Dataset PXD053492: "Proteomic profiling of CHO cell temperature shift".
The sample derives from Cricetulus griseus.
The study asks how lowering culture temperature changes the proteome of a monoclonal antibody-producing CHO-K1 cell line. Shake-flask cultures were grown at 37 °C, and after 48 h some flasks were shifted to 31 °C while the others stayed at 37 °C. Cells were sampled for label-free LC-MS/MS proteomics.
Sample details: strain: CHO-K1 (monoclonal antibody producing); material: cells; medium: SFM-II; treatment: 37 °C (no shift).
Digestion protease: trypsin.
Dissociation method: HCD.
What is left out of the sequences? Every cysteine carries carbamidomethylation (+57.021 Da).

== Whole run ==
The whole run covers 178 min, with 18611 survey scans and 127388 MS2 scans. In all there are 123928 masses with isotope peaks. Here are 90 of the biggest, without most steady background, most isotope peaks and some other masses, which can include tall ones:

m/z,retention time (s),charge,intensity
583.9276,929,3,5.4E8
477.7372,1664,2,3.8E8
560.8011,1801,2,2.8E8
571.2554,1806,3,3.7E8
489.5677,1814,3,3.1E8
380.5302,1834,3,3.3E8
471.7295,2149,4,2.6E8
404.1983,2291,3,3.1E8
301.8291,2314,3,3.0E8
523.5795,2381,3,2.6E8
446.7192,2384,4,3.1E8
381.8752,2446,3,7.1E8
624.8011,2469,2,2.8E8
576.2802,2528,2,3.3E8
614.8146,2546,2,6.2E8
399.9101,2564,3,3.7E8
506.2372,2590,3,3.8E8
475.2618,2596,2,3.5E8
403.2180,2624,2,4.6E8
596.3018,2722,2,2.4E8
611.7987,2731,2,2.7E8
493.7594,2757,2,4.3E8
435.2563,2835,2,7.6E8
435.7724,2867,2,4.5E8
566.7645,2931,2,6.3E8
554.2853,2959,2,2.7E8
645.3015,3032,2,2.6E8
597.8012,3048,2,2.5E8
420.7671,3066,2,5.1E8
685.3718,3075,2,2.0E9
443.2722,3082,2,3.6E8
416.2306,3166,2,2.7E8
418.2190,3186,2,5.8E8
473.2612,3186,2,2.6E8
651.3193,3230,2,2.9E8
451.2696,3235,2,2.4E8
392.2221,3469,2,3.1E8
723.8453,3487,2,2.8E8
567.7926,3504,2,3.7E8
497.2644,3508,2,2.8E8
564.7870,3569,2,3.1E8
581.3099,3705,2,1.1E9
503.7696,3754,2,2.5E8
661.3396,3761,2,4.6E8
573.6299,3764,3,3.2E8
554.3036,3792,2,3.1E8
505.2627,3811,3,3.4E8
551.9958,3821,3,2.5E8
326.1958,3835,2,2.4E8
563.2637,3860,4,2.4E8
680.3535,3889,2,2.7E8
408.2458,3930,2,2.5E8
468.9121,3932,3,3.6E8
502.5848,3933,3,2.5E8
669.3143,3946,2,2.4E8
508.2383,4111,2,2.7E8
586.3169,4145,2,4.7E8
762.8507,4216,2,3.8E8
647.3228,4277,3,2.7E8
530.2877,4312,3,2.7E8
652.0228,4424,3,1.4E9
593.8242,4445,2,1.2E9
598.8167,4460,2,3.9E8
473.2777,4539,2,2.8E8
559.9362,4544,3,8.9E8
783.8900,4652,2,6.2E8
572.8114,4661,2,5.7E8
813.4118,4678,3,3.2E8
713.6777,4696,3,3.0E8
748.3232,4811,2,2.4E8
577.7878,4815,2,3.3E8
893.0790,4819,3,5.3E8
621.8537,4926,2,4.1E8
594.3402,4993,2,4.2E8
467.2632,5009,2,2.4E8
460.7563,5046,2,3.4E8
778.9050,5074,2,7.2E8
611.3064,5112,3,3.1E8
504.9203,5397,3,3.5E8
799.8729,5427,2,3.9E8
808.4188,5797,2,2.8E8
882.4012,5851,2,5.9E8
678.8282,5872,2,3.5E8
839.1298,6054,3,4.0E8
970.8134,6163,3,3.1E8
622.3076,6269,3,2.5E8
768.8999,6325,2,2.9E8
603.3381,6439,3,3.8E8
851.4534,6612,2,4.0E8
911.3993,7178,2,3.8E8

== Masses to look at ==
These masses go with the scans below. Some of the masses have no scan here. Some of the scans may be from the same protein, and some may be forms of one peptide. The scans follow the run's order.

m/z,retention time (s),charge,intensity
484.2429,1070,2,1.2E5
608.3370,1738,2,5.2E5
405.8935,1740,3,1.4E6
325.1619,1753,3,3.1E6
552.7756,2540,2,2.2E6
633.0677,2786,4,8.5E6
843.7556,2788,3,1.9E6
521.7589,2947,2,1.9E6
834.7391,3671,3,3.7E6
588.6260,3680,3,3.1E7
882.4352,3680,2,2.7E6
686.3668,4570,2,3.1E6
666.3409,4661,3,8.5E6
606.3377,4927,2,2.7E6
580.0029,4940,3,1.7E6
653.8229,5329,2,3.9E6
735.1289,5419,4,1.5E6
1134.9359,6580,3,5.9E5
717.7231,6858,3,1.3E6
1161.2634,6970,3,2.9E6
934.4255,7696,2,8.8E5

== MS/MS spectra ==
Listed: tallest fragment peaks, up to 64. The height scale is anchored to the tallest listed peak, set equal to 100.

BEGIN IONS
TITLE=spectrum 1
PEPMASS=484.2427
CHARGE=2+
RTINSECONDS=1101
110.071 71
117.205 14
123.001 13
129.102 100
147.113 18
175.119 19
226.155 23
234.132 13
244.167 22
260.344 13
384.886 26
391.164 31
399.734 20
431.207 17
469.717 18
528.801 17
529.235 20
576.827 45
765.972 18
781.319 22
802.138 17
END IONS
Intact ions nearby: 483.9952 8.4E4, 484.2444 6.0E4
Putative IDs: unidentified

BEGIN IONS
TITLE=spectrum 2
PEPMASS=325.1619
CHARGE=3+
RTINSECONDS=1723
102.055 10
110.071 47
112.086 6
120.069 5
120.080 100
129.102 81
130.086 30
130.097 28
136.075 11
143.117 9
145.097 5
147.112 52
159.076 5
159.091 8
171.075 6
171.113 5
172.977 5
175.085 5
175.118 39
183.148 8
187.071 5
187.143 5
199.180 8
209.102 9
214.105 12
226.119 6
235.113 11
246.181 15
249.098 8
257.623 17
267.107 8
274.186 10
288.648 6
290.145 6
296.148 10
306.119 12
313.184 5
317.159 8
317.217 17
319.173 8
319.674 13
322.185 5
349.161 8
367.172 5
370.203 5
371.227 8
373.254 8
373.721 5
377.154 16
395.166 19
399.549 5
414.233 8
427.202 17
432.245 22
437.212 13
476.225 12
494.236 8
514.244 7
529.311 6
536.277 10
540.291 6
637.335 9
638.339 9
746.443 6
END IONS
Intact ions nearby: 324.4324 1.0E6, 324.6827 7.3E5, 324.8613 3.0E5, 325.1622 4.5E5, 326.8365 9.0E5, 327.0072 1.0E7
Putative IDs:
  EHGAFDAVK (99%)
Identified fragments: 102.055 -> a1+, 110.071 -> imm H, 120.080 -> imm F, 129.102 -> y1-H2O+, 130.086 -> y1-NH3+, 143.117 -> int. AV-CO, 147.112 -> y1+, 159.076 -> int. DA-CO, 171.113 -> int. AV, 187.071 -> int. DA, 246.181 -> y2+, 249.098 -> b2-H2O+, 267.107 -> b2+, 306.119 -> b3-H2O+, 317.217 -> y3+, 367.172 -> a4+, 377.154 -> b4-H2O+, 395.166 -> b4+, 414.233 -> y4-H2O+, 432.245 -> y4+

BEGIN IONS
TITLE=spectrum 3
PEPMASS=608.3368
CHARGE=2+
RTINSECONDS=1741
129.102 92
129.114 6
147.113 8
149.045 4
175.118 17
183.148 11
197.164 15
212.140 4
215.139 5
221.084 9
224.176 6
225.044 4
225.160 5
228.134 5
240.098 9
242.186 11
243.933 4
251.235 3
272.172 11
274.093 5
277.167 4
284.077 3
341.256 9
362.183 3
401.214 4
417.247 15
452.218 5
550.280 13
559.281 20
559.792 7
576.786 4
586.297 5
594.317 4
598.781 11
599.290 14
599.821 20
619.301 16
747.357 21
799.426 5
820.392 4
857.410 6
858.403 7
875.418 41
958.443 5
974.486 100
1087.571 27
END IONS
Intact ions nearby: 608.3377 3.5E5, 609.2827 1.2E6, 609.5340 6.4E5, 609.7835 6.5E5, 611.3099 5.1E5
Putative IDs:
  KIVQQSDLER (99%)
Identified fragments: 129.114 -> imm R, 175.118 -> y1+, 224.176 -> b2-H2O+, 225.160 -> b2-NH3+, 228.134 -> int. VQ, 242.186 -> b2+, 341.256 -> b3+, 417.247 -> y3+, 599.821 -> prec-NH3++, 619.301 -> y5+, 747.357 -> y6+, 799.426 -> b7+, 857.410 -> y7-H2O+, 875.418 -> y7+, 974.486 -> y8+, 1087.571 -> y9+

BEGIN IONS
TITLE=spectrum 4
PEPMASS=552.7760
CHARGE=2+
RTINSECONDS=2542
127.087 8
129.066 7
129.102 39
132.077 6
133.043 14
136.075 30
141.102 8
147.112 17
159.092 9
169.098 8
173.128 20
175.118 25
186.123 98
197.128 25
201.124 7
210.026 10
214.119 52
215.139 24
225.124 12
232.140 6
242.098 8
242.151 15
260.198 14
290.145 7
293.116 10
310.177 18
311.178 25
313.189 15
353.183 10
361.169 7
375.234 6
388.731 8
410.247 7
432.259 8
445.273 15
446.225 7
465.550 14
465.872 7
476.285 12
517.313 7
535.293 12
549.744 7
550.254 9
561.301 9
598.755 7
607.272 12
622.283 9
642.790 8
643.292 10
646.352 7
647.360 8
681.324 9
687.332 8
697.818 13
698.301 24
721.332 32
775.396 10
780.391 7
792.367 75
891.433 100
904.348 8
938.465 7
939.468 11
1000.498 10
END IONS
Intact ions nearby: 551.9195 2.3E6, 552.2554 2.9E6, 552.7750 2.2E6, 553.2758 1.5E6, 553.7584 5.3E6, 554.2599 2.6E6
Putative IDs:
  NVVACESIGR (99%)
Identified fragments: 133.043 -> imm C(cam), 173.128 -> int. SI-CO, 175.118 -> y1+, 186.123 -> a2+, 201.124 -> int. SI, 214.119 -> b2+, 232.140 -> y2+, 313.189 -> b3+, 361.169 -> y6++, 432.259 -> y4+, 446.225 -> y8++, 561.301 -> y5+, 721.332 -> y6+, 792.367 -> y7+, 891.433 -> y8+

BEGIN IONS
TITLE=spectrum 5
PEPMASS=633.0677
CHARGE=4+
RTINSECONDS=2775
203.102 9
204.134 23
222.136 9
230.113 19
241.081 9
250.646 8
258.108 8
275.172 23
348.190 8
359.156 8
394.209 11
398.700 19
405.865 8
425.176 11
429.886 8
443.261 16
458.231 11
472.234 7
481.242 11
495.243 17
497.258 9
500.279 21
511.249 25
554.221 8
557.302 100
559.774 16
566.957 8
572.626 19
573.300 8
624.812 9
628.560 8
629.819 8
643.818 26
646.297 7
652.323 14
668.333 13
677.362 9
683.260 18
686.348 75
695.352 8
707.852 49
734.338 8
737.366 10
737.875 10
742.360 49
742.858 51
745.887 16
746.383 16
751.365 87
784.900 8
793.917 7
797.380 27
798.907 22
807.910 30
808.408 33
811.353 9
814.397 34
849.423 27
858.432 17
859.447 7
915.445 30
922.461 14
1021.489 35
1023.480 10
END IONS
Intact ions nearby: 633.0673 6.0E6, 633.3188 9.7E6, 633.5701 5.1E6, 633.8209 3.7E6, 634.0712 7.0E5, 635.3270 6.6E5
Putative IDs:
  TEGHEEKPLPPAQSLTQEGGPAAGK (99%)
Identified fragments: 203.102 -> a2+, 204.134 -> y2+, 222.136 -> y5++, 230.113 -> int. TQ, 250.646 -> y6++, 258.108 -> int. QE, 275.172 -> y3+, 359.156 -> int. TQE, 394.209 -> int. PPAQ, 398.700 -> y9-H2O++, 405.865 -> b11+++, 425.176 -> b4+, 443.261 -> y5+, 458.231 -> y10++, 472.234 -> b13+++, 481.242 -> int. PPAQS, 500.279 -> y6+, 511.249 -> b9++, 554.221 -> b5+, 557.302 -> y7+, 559.774 -> b10++, 572.626 -> b16+++, 628.560 -> prec-H2O++++, 643.818 -> b12++, 668.333 -> y8-H2O+, 683.260 -> b6+, 686.348 -> y8+, 707.852 -> b13++, 742.360 -> b14-H2O++, 742.858 -> b14-NH3++, 745.887 -> y16-H2O++, 746.383 -> y16-NH3++, 751.365 -> b14++, 797.380 -> y9-NH3+, 798.907 -> b15-H2O++, 807.910 -> b15++, 808.408 -> b15++ isotope, 811.353 -> b7+, 814.397 -> y9+, 849.423 -> b16-H2O++, 858.432 -> b16++, 915.445 -> y10+, 922.461 -> b17++, 1021.489 -> b9+

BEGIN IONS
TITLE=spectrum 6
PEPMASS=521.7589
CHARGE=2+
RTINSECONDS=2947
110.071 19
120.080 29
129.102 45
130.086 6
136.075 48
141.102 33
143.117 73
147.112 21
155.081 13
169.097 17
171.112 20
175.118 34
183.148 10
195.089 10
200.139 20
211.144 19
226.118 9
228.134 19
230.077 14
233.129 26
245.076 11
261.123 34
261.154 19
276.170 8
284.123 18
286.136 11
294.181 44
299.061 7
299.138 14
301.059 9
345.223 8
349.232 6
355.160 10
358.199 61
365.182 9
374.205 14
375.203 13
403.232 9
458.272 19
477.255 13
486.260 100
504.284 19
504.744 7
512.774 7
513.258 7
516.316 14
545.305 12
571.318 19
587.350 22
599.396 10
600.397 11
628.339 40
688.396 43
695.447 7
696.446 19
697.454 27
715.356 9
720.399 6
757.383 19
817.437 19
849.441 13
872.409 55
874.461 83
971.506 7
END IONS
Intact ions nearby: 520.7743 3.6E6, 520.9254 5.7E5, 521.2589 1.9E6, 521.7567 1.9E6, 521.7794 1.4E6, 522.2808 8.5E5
Putative IDs:
  GIDEGPEGLR (99%)
Identified fragments: 143.117 -> a2+, 171.112 -> b2+, 175.118 -> y1+, 284.123 -> int. EGP, 286.136 -> b3+, 345.223 -> y3+, 571.318 -> y5+, 628.339 -> y6+, 757.383 -> y7+, 872.409 -> y8+

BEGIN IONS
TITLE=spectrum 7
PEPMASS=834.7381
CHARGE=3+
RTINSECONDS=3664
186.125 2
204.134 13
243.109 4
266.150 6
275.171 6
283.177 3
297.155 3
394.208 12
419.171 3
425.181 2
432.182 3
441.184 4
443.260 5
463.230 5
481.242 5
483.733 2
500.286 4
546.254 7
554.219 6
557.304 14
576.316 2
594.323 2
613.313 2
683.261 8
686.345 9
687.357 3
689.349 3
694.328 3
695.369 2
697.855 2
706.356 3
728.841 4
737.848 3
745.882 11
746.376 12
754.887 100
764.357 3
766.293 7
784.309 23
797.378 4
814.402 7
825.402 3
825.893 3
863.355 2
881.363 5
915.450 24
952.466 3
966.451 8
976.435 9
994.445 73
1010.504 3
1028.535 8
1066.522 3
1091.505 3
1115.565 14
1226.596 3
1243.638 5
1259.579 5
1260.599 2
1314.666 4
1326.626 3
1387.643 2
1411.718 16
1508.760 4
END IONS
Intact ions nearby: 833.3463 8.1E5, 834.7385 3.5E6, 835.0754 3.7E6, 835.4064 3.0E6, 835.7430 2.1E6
Putative IDs:
  TEGHEETPLPPAQSLTQEGGPAAGK (99%)
Identified fragments: 204.134 -> y2+, 266.150 -> int. PPA, 275.171 -> y3+, 297.155 -> int. PAQ, 394.208 -> int. PPAQ, 425.181 -> b4+, 432.182 -> b8-H2O++, 441.184 -> b8++, 443.260 -> y5+, 481.242 -> int. PPAQS, 500.286 -> y6+, 546.254 -> b10++, 554.219 -> b5+, 557.304 -> y7+, 594.323 -> int. PPAQSL, 613.313 -> y13-H2O++, 683.261 -> b6+, 686.345 -> y8+, 694.328 -> b13++, 697.855 -> y15-NH3++, 706.356 -> y15++, 728.841 -> b14-H2O++, 737.848 -> b14++, 745.882 -> y16-H2O++, 746.376 -> y16-NH3++, 754.887 -> y16++, 766.293 -> b7-H2O+, 784.309 -> b7+, 797.378 -> y9-NH3+, 814.402 -> y9+, 863.355 -> b8-H2O+, 881.363 -> b8+, 915.450 -> y10+, 966.451 -> a9+, 976.435 -> b9-H2O+, 994.445 -> b9+, 1028.535 -> y11+, 1091.505 -> b10+, 1115.565 -> y12+, 1226.596 -> y13-NH3+, 1259.579 -> b12+, 1314.666 -> y14+, 1387.643 -> b13+, 1411.718 -> y15+, 1508.760 -> y16+

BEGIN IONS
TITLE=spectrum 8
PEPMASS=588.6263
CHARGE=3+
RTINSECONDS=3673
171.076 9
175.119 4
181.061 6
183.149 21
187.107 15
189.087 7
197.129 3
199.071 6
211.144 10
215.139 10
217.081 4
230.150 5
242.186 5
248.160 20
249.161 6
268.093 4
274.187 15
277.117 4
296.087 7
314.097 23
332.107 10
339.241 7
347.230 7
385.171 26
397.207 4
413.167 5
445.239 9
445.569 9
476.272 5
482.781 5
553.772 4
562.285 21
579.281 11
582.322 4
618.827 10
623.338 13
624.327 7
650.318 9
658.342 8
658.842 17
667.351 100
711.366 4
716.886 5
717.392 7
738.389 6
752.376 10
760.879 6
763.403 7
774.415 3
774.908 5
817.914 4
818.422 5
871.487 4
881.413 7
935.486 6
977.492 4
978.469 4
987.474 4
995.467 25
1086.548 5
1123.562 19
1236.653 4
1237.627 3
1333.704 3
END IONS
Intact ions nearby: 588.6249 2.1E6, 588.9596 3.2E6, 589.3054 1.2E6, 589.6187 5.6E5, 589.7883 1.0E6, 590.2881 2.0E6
Putative IDs:
  ESDVPLKNEEFEVTK (99%)
Identified fragments: 183.149 -> int. PL-CO, 189.087 -> a2+, 197.129 -> int. VP, 199.071 -> b2-H2O+, 211.144 -> int. PL, 217.081 -> b2+, 230.150 -> y2-H2O+, 242.186 -> int. LK, 248.160 -> y2+, 277.117 -> int. EF, 314.097 -> b3-H2O+, 332.107 -> b3+, 339.241 -> int. PLK, 347.230 -> y3+, 413.167 -> b4-H2O+, 476.272 -> y4+, 553.772 -> y9-NH3++, 562.285 -> y9++, 582.322 -> int. PLKNE, 618.827 -> y10++, 623.338 -> y5+, 658.342 -> y11-H2O++, 658.842 -> y11-NH3++, 667.351 -> y11++, 711.366 -> int. PLKNEE, 716.886 -> y12++, 717.392 -> y12++ isotope, 752.376 -> y6+, 817.914 -> y14++, 818.422 -> y14++ isotope, 881.413 -> y7+, 995.467 -> y8+, 1123.562 -> y9+, 1236.653 -> y10+, 1333.704 -> y11+

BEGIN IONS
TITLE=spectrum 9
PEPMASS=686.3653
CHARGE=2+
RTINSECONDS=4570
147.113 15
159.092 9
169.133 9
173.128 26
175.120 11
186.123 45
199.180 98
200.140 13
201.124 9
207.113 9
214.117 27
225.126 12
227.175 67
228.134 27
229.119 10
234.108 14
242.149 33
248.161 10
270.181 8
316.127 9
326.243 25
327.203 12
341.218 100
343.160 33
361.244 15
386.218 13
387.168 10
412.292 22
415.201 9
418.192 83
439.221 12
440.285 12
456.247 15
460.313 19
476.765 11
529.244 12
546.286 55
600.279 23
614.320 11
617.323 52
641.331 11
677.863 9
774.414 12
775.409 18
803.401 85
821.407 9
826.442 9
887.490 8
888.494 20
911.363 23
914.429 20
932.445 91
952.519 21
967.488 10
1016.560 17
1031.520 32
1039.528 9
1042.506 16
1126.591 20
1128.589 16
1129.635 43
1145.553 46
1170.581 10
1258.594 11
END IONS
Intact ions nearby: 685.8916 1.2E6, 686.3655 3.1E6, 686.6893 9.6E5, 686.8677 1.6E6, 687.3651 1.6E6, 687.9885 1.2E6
Putative IDs:
  ILNVEWAKPSTN (99%)
Identified fragments: 159.092 -> imm W, 186.123 -> int. NV-CO, 199.180 -> a2+, 200.140 -> int. AK, 201.124 -> int. VE-CO, 214.117 -> int. NV, 227.175 -> b2+, 228.134 -> int. LN, 229.119 -> int. VE, 234.108 -> y2+, 316.127 -> int. EW, 327.203 -> int. LNV, 341.218 -> b3+, 343.160 -> int. NVE, 386.218 -> int. WAK, 387.168 -> int. EWA, 412.292 -> a4+, 418.192 -> y4+, 440.285 -> b4+, 456.247 -> int. LNVE, 546.286 -> y5+, 617.323 -> y6+, 803.401 -> y7+, 826.442 -> b7+, 914.429 -> y8-H2O+, 932.445 -> y8+, 1031.520 -> y9+, 1145.553 -> y10+

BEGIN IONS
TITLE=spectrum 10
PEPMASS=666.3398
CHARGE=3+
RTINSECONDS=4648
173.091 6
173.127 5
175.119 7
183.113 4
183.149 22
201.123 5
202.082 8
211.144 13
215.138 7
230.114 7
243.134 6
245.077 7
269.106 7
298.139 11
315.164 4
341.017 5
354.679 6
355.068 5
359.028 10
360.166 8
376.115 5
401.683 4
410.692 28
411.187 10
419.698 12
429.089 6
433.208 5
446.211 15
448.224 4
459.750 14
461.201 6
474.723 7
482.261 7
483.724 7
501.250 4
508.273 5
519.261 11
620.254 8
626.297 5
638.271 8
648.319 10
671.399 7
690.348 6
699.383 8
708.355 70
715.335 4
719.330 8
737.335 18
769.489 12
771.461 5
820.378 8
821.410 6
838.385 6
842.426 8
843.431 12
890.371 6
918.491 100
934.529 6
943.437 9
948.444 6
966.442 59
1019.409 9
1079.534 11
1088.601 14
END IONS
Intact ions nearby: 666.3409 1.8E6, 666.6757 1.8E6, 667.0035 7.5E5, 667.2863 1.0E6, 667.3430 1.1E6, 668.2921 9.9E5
Putative IDs:
  MHGGGPTVTAGLPLPEAYTK (90%)
Identified fragments: 173.091 -> int. TA, 173.127 -> int. TV-CO, 183.113 -> int. TV-H2O, 183.149 -> int. LP-CO, 201.123 -> int. TV, 211.144 -> int. LP, 230.114 -> int. TAG, 269.106 -> b2+, 298.139 -> int. PEA, 354.679 -> y6++, 360.166 -> b8-H2O++, 410.692 -> b9-H2O++, 419.698 -> b9++, 446.211 -> b10-H2O++, 459.750 -> y8++, 461.201 -> int. PEAY, 474.723 -> b11-H2O++, 482.261 -> y4+, 483.724 -> b11++, 508.273 -> int. PLPEA, 620.254 -> b7-H2O+, 638.271 -> b7+, 690.348 -> y6-H2O+, 708.355 -> y6+, 719.330 -> b8-H2O+, 737.335 -> b8+, 820.378 -> b9-H2O+, 838.385 -> b9+, 918.491 -> y8+, 948.444 -> b11-H2O+, 966.442 -> b11+, 1079.534 -> b12+, 1088.601 -> y10+

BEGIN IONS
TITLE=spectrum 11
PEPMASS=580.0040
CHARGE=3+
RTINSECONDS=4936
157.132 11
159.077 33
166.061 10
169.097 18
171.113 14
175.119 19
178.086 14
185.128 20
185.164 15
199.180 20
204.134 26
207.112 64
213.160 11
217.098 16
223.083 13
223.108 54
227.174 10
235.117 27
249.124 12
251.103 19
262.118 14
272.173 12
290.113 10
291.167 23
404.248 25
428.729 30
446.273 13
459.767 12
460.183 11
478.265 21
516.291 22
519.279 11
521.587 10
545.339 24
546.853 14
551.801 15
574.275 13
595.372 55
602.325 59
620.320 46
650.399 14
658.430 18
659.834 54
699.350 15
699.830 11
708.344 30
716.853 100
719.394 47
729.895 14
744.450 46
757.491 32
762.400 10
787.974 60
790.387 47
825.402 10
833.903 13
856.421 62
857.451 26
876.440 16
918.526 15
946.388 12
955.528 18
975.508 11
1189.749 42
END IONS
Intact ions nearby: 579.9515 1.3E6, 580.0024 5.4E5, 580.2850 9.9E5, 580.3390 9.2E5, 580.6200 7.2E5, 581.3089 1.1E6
Putative IDs:
  YSGLQPHVVVLVATVR (99%)
Identified fragments: 175.119 -> y1+, 223.108 -> a2+, 251.103 -> b2+, 290.113 -> b3-H2O+, 446.273 -> y4+, 545.339 -> y5+, 546.853 -> y10++, 595.372 -> y11++, 650.399 -> y12-H2O++, 658.430 -> y6+, 744.450 -> y14++, 757.491 -> y7+, 787.974 -> y15++, 1189.749 -> y11+

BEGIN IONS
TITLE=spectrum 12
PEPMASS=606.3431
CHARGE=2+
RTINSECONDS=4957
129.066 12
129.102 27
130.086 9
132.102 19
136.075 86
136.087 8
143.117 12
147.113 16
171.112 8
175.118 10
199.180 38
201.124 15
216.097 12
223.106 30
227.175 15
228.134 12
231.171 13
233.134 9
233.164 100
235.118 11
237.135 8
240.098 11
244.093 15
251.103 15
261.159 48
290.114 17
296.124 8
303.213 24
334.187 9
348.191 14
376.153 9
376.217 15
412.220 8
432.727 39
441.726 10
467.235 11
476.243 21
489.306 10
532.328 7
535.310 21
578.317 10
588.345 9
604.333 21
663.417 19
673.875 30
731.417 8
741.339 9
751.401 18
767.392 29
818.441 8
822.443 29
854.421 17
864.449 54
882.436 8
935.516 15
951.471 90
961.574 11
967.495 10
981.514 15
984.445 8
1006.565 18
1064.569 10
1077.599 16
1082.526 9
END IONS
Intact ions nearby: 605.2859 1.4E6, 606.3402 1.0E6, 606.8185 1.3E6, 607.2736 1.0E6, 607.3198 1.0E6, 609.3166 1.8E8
Compared with scan 11, the neutral mass is about 526.32 Da lighter. The peaks in common include scan 11's b2+. Moved by the same mass: that scan's y7+ to 231.171 (y2+ here), y11+ to 663.417 (y6+ here).
Putative IDs:
  YSGLQPHVVVL (98%)
Identified fragments: 132.102 -> y1+, 136.075 -> imm Y, 223.106 -> a2+, 231.171 -> y2+, 251.103 -> b2+, 290.114 -> b3-H2O+, 334.187 -> int. PHV, 432.727 -> b8-H2O++, 441.726 -> b8++, 663.417 -> y6+, 882.436 -> b8+, 961.574 -> y9+, 981.514 -> b9+

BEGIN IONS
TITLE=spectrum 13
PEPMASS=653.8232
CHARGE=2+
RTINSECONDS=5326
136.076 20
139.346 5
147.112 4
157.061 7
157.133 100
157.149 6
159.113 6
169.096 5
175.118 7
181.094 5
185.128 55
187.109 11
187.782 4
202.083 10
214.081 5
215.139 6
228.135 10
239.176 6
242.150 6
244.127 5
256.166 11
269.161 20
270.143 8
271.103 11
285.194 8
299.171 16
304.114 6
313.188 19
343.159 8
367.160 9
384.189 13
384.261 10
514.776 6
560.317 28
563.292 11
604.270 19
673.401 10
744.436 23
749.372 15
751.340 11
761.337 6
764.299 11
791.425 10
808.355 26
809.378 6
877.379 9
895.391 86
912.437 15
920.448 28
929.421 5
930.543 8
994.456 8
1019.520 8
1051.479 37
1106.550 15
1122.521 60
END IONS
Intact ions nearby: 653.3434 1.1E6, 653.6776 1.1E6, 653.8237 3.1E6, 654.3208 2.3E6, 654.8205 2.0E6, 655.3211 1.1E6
Putative IDs:
  AIAGVSGFGYDHL (99%)
Identified fragments: 136.076 -> imm Y, 157.133 -> a2+, 159.113 -> int. VS-CO, 169.096 -> int. VS-H2O, 185.128 -> b2+, 187.109 -> int. VS, 228.135 -> int. AGV, 242.150 -> int. IAG, 244.127 -> int. GVS, 256.166 -> b3+, 269.161 -> y2+, 285.194 -> a4+, 313.188 -> b4+, 384.189 -> y3+, 604.270 -> y5+, 751.340 -> y6+, 808.355 -> y7+, 877.379 -> y8-H2O+, 895.391 -> y8+, 994.456 -> y9+, 1051.479 -> y10+, 1122.521 -> y11+

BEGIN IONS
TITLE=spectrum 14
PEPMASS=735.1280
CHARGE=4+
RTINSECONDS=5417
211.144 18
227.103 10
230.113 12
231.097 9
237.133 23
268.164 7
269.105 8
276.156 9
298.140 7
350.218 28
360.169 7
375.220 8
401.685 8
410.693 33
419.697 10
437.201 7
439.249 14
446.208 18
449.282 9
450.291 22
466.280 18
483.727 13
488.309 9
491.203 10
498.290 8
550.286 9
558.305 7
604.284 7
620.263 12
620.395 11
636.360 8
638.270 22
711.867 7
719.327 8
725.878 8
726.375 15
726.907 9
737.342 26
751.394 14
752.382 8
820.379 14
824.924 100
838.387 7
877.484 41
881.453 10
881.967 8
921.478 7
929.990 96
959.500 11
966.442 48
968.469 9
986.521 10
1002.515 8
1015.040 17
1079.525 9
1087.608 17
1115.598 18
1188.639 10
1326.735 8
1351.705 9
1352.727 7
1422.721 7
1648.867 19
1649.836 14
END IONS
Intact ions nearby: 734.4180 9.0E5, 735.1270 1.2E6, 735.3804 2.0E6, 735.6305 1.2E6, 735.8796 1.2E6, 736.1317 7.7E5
Relative to scan 10, the neutral mass is about 940.49 Da heavier. Recurring here: scan 10's b2+, b7+, b8+, b9+, b9++, b11+, b11++ and b12+. Shifted by that mass, divided by the ion's charge: scan 10's y4+ to 1422.721 (y12+ here), y6+ to 1648.867 (y14+ here), y6++ to 824.924 (y14++ here), y8++ to 929.990 (y16++ here).
Putative IDs:
  MHGGGPTVTAGLPLPEAYTKENLDLVEK (99%)
Identified fragments: 211.144 -> int. LP, 227.103 -> int. PE, 230.113 -> int. TAG, 268.164 -> int. GLP, 269.105 -> b2+, 276.156 -> y2+, 298.140 -> int. PEA, 360.169 -> b8-H2O++, 375.220 -> y3+, 410.693 -> b9-H2O++, 419.697 -> b9++, 446.208 -> b10-H2O++, 483.727 -> b11++, 488.309 -> y4+, 550.286 -> y14+++, 620.263 -> b7-H2O+, 638.270 -> b7+, 711.867 -> y12++, 719.327 -> b8-H2O+, 737.342 -> b8+, 820.379 -> b9-H2O+, 824.924 -> y14++, 838.387 -> b9+, 881.453 -> y15++, 921.478 -> y16-NH3++, 929.990 -> y16++, 959.500 -> y8+, 966.442 -> b11+, 986.521 -> y17++, 1015.040 -> y18++, 1079.525 -> b12+, 1087.608 -> y9+, 1188.639 -> y10+, 1351.705 -> y11+, 1422.721 -> y12+, 1648.867 -> y14+

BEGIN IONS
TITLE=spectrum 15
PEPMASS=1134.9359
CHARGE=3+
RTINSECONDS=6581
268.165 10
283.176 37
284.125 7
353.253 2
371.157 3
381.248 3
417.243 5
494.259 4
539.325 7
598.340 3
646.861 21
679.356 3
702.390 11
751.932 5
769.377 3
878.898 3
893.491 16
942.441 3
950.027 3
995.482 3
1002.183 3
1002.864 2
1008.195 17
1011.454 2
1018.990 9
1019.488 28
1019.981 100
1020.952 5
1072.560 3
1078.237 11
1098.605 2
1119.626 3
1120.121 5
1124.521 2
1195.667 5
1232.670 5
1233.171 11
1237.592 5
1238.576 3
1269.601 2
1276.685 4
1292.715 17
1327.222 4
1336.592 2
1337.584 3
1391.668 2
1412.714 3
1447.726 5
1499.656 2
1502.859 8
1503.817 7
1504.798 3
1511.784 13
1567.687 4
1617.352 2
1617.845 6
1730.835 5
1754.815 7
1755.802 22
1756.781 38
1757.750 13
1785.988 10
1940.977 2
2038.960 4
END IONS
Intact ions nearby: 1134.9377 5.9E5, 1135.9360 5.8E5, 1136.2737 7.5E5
Putative IDs:
  GIPLPTGDTSPEPELLPGEPLPPPKEVIN[+0.9840]GNVK (80%)
Identified fragments: 268.165 -> b3+, 284.125 -> int. PGE, 353.253 -> a4+, 371.157 -> int. PTGD, 381.248 -> b4+, 417.243 -> y4+, 494.259 -> int. PGEPL, 598.340 -> y11++, 646.861 -> y12++, 751.932 -> y14++, 893.491 -> y17++, 950.027 -> y18++, 1078.237 -> y31+++, 1098.605 -> y10+, 1119.626 -> y21++, 1120.121 -> y21++ isotope, 1195.667 -> y11+, 1232.670 -> y23++, 1233.171 -> y23++ isotope, 1292.715 -> y12+, 1391.668 -> b14+, 1412.714 -> y27++, 1502.859 -> y14+, 1511.784 -> y29++, 1617.845 -> b16+, 1785.988 -> y17+

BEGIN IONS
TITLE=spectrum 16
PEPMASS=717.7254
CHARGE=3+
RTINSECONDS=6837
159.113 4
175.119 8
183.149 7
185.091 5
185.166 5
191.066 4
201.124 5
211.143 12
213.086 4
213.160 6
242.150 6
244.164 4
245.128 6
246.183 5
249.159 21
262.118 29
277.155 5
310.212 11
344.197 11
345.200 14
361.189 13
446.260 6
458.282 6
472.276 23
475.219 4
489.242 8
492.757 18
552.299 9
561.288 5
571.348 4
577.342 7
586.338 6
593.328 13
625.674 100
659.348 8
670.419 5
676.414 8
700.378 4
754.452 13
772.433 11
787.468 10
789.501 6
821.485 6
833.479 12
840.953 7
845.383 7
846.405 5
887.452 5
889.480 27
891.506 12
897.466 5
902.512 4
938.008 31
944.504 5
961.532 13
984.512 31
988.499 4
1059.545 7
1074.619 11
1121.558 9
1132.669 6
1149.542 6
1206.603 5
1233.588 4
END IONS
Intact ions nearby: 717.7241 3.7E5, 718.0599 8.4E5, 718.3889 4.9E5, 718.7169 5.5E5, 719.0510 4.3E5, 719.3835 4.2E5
Putative IDs:
  LYPPSVLFLHPDLGLGGAER (99%)
Identified fragments: 175.119 -> y1+, 245.128 -> y5++, 249.159 -> a2+, 277.155 -> b2+, 489.242 -> y5+, 492.757 -> y10++, 561.288 -> y11++, 593.328 -> y17+++, 625.674 -> y18+++, 659.348 -> y7+, 772.433 -> y8+, 840.953 -> y16++, 887.452 -> y9+, 889.480 -> y17++, 938.008 -> y18++, 984.512 -> y10+, 1121.558 -> y11+
Probable co-eluting peptide: FNVLQYVVPEVK, 2+, precursor 717.90. Ions: 246.183 -> y2+, 262.118 -> b2+, 361.189 -> b3+, 472.276 -> y4+, 571.348 -> y5+, 833.479 -> y7+, 961.532 -> y8+, 1074.619 -> y9+

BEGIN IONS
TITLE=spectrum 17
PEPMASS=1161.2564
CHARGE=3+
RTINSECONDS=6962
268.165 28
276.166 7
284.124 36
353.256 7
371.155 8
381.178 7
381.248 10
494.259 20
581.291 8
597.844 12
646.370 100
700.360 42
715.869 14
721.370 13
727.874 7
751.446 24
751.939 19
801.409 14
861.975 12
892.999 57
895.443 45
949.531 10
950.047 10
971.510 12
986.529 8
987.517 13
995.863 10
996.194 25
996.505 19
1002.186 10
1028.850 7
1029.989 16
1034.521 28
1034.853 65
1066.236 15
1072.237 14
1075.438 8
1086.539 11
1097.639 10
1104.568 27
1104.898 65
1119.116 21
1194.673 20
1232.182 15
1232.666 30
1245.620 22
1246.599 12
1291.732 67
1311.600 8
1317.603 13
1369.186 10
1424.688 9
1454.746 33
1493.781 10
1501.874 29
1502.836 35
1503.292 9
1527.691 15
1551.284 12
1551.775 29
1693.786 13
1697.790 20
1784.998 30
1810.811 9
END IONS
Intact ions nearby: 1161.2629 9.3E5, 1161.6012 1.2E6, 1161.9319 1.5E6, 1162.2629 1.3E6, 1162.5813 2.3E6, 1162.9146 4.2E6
Putative IDs:
  GIPLPTGDTS[+79.9663]PEPELLPGEPLPPPKEVINGNVK (80%)
Identified fragments: 268.165 -> b3+, 284.124 -> int. PGE, 353.256 -> a4+, 371.155 -> int. PTGD, 381.178 -> int. PGEP, 381.248 -> b4+, 494.259 -> int. PGEPL, 581.291 -> int. PLPTGD, 597.844 -> y11++, 646.370 -> y12++, 751.446 -> y14++, 892.999 -> y17++, 949.531 -> y18++, 1097.639 -> y10+, 1104.568 -> y31+++, 1104.898 -> y31+++ isotope, 1119.116 -> y21++, 1194.673 -> y11+, 1232.182 -> y23++, 1291.732 -> y12+, 1501.874 -> y14+, 1551.284 -> y29++, 1551.775 -> y29++ isotope, 1697.790 -> b16+, 1784.998 -> y17+

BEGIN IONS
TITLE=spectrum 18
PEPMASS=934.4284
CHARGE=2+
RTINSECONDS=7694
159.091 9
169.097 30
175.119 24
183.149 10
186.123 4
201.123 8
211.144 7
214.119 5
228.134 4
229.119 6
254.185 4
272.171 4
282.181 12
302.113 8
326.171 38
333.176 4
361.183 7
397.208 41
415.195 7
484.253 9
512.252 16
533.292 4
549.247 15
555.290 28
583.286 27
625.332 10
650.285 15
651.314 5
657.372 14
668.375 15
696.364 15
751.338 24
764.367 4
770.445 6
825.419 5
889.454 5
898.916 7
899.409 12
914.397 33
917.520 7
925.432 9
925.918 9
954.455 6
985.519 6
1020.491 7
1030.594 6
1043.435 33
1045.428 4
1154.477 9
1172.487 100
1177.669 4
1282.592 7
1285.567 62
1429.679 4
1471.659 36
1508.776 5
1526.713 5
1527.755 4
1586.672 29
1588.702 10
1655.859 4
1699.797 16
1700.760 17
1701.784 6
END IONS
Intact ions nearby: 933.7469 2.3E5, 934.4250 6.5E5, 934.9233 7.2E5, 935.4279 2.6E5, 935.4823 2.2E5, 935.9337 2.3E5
Putative IDs:
  APLDWIEEYTTGMADR (99%)
Identified fragments: 159.091 -> imm W, 169.097 -> b2+, 175.119 -> y1+, 183.149 -> int. PL-CO, 201.123 -> int. LD-CO, 211.144 -> int. PL, 229.119 -> int. LD, 254.185 -> a3+, 282.181 -> b3+, 302.113 -> int. DW, 326.171 -> int. PLD, 361.183 -> y3+, 397.208 -> b4+, 415.195 -> int. LDW, 512.252 -> int. PLDW, 549.247 -> y5+, 555.290 -> a5+, 583.286 -> b5+, 625.332 -> int. PLDWI, 650.285 -> y6+, 668.375 -> a6+, 696.364 -> b6+, 751.338 -> y7+, 825.419 -> b7+, 898.916 -> y15++, 914.397 -> y8+, 925.432 -> prec-H2O++, 925.918 -> prec-NH3++, 954.455 -> b8+, 1043.435 -> y9+, 1154.477 -> y10-H2O+, 1172.487 -> y10+, 1285.567 -> y11+, 1471.659 -> y12+, 1586.672 -> y13+

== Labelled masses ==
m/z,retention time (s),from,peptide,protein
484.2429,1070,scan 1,unlabelled,-
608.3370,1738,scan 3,KIVQQSDLER,Alg2
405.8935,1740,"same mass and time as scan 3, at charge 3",KIVQQSDLER,Alg2
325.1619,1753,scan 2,EHGAFDAVK,"C-1-tetrahydrofolate synthase, cytoplasmic (A0A061HZ51)"
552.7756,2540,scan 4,NVVACESIGR,Mrpl18
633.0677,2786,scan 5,TEGHEEKPLPPAQSLTQEGGPAAGK,Map6
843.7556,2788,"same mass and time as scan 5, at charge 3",TEGHEEKPLPPAQSLTQEGGPAAGK,Map6
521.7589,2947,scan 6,GIDEGPEGLR,Gpd1l
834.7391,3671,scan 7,TEGHEETPLPPAQSLTQEGGPAAGK,Map6
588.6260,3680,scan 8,ESDVPLKNEEFEVTK,Mydgf
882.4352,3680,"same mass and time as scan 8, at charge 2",ESDVPLKNEEFEVTK,Mydgf
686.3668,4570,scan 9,ILNVEWAKPSTN,Eif3g
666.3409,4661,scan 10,MHGGGPTVTAGLPLPEAYTK,"C-1-tetrahydrofolate synthase, cytoplasmic (A0A061HZ51)"
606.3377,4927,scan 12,YSGLQPHVVVL,"C-1-tetrahydrofolate synthase, cytoplasmic (A0A061HZ51)"
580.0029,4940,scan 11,YSGLQPHVVVLVATVR,"C-1-tetrahydrofolate synthase, cytoplasmic (A0A061HZ51)"
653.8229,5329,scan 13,AIAGVSGFGYDHL,Eif3g
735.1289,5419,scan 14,MHGGGPTVTAGLPLPEAYTKENLDLVEK,"C-1-tetrahydrofolate synthase, cytoplasmic (A0A061HZ51)"
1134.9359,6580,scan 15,GIPLPTGDTSPEPELLPGEPLPPPKEVIN[+0.9840]GNVK (uncertain),"Eif3g, if the peptide is right"
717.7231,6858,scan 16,LYPPSVLFLHPDLGLGGAER,Alg2
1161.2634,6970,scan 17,GIPLPTGDTS[+79.9663]PEPELLPGEPLPPPKEVINGNVK (uncertain),"Eif3g, if the peptide is right"
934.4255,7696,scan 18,APLDWIEEYTTGMADR,Alg2

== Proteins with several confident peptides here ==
- Scans 2, 10, 11, 12 and 14: 5 peptides of C-1-tetrahydrofolate synthase, cytoplasmic (H671_5g14786, A0A061HZ51). These scans cover residues 699-714, 718-745 and 788-796 of its 947 residues.
- Scans 3, 16 and 18: 3 peptides of Alpha-1,3/1,6-mannosyltransferase ALG2 (Alg2, A0A3L7I4P5). These scans cover residues 12-31, 157-172 and 286-295 of its 415 residues.
- Scans 5 and 7: 2 peptides of Microtubule-associated protein 6 isoform X3 (Map6, A0A9J7FQ74). These scans cover residues 294-318 and 340-364 of its 957 residues.
- Scans 9 and 13: 2 peptides of Eukaryotic translation initiation factor 3 subunit G (Eif3g, G3H6E1). These scans cover residues 296-320 of its 320 residues. Scans 15 and 17 may belong here too.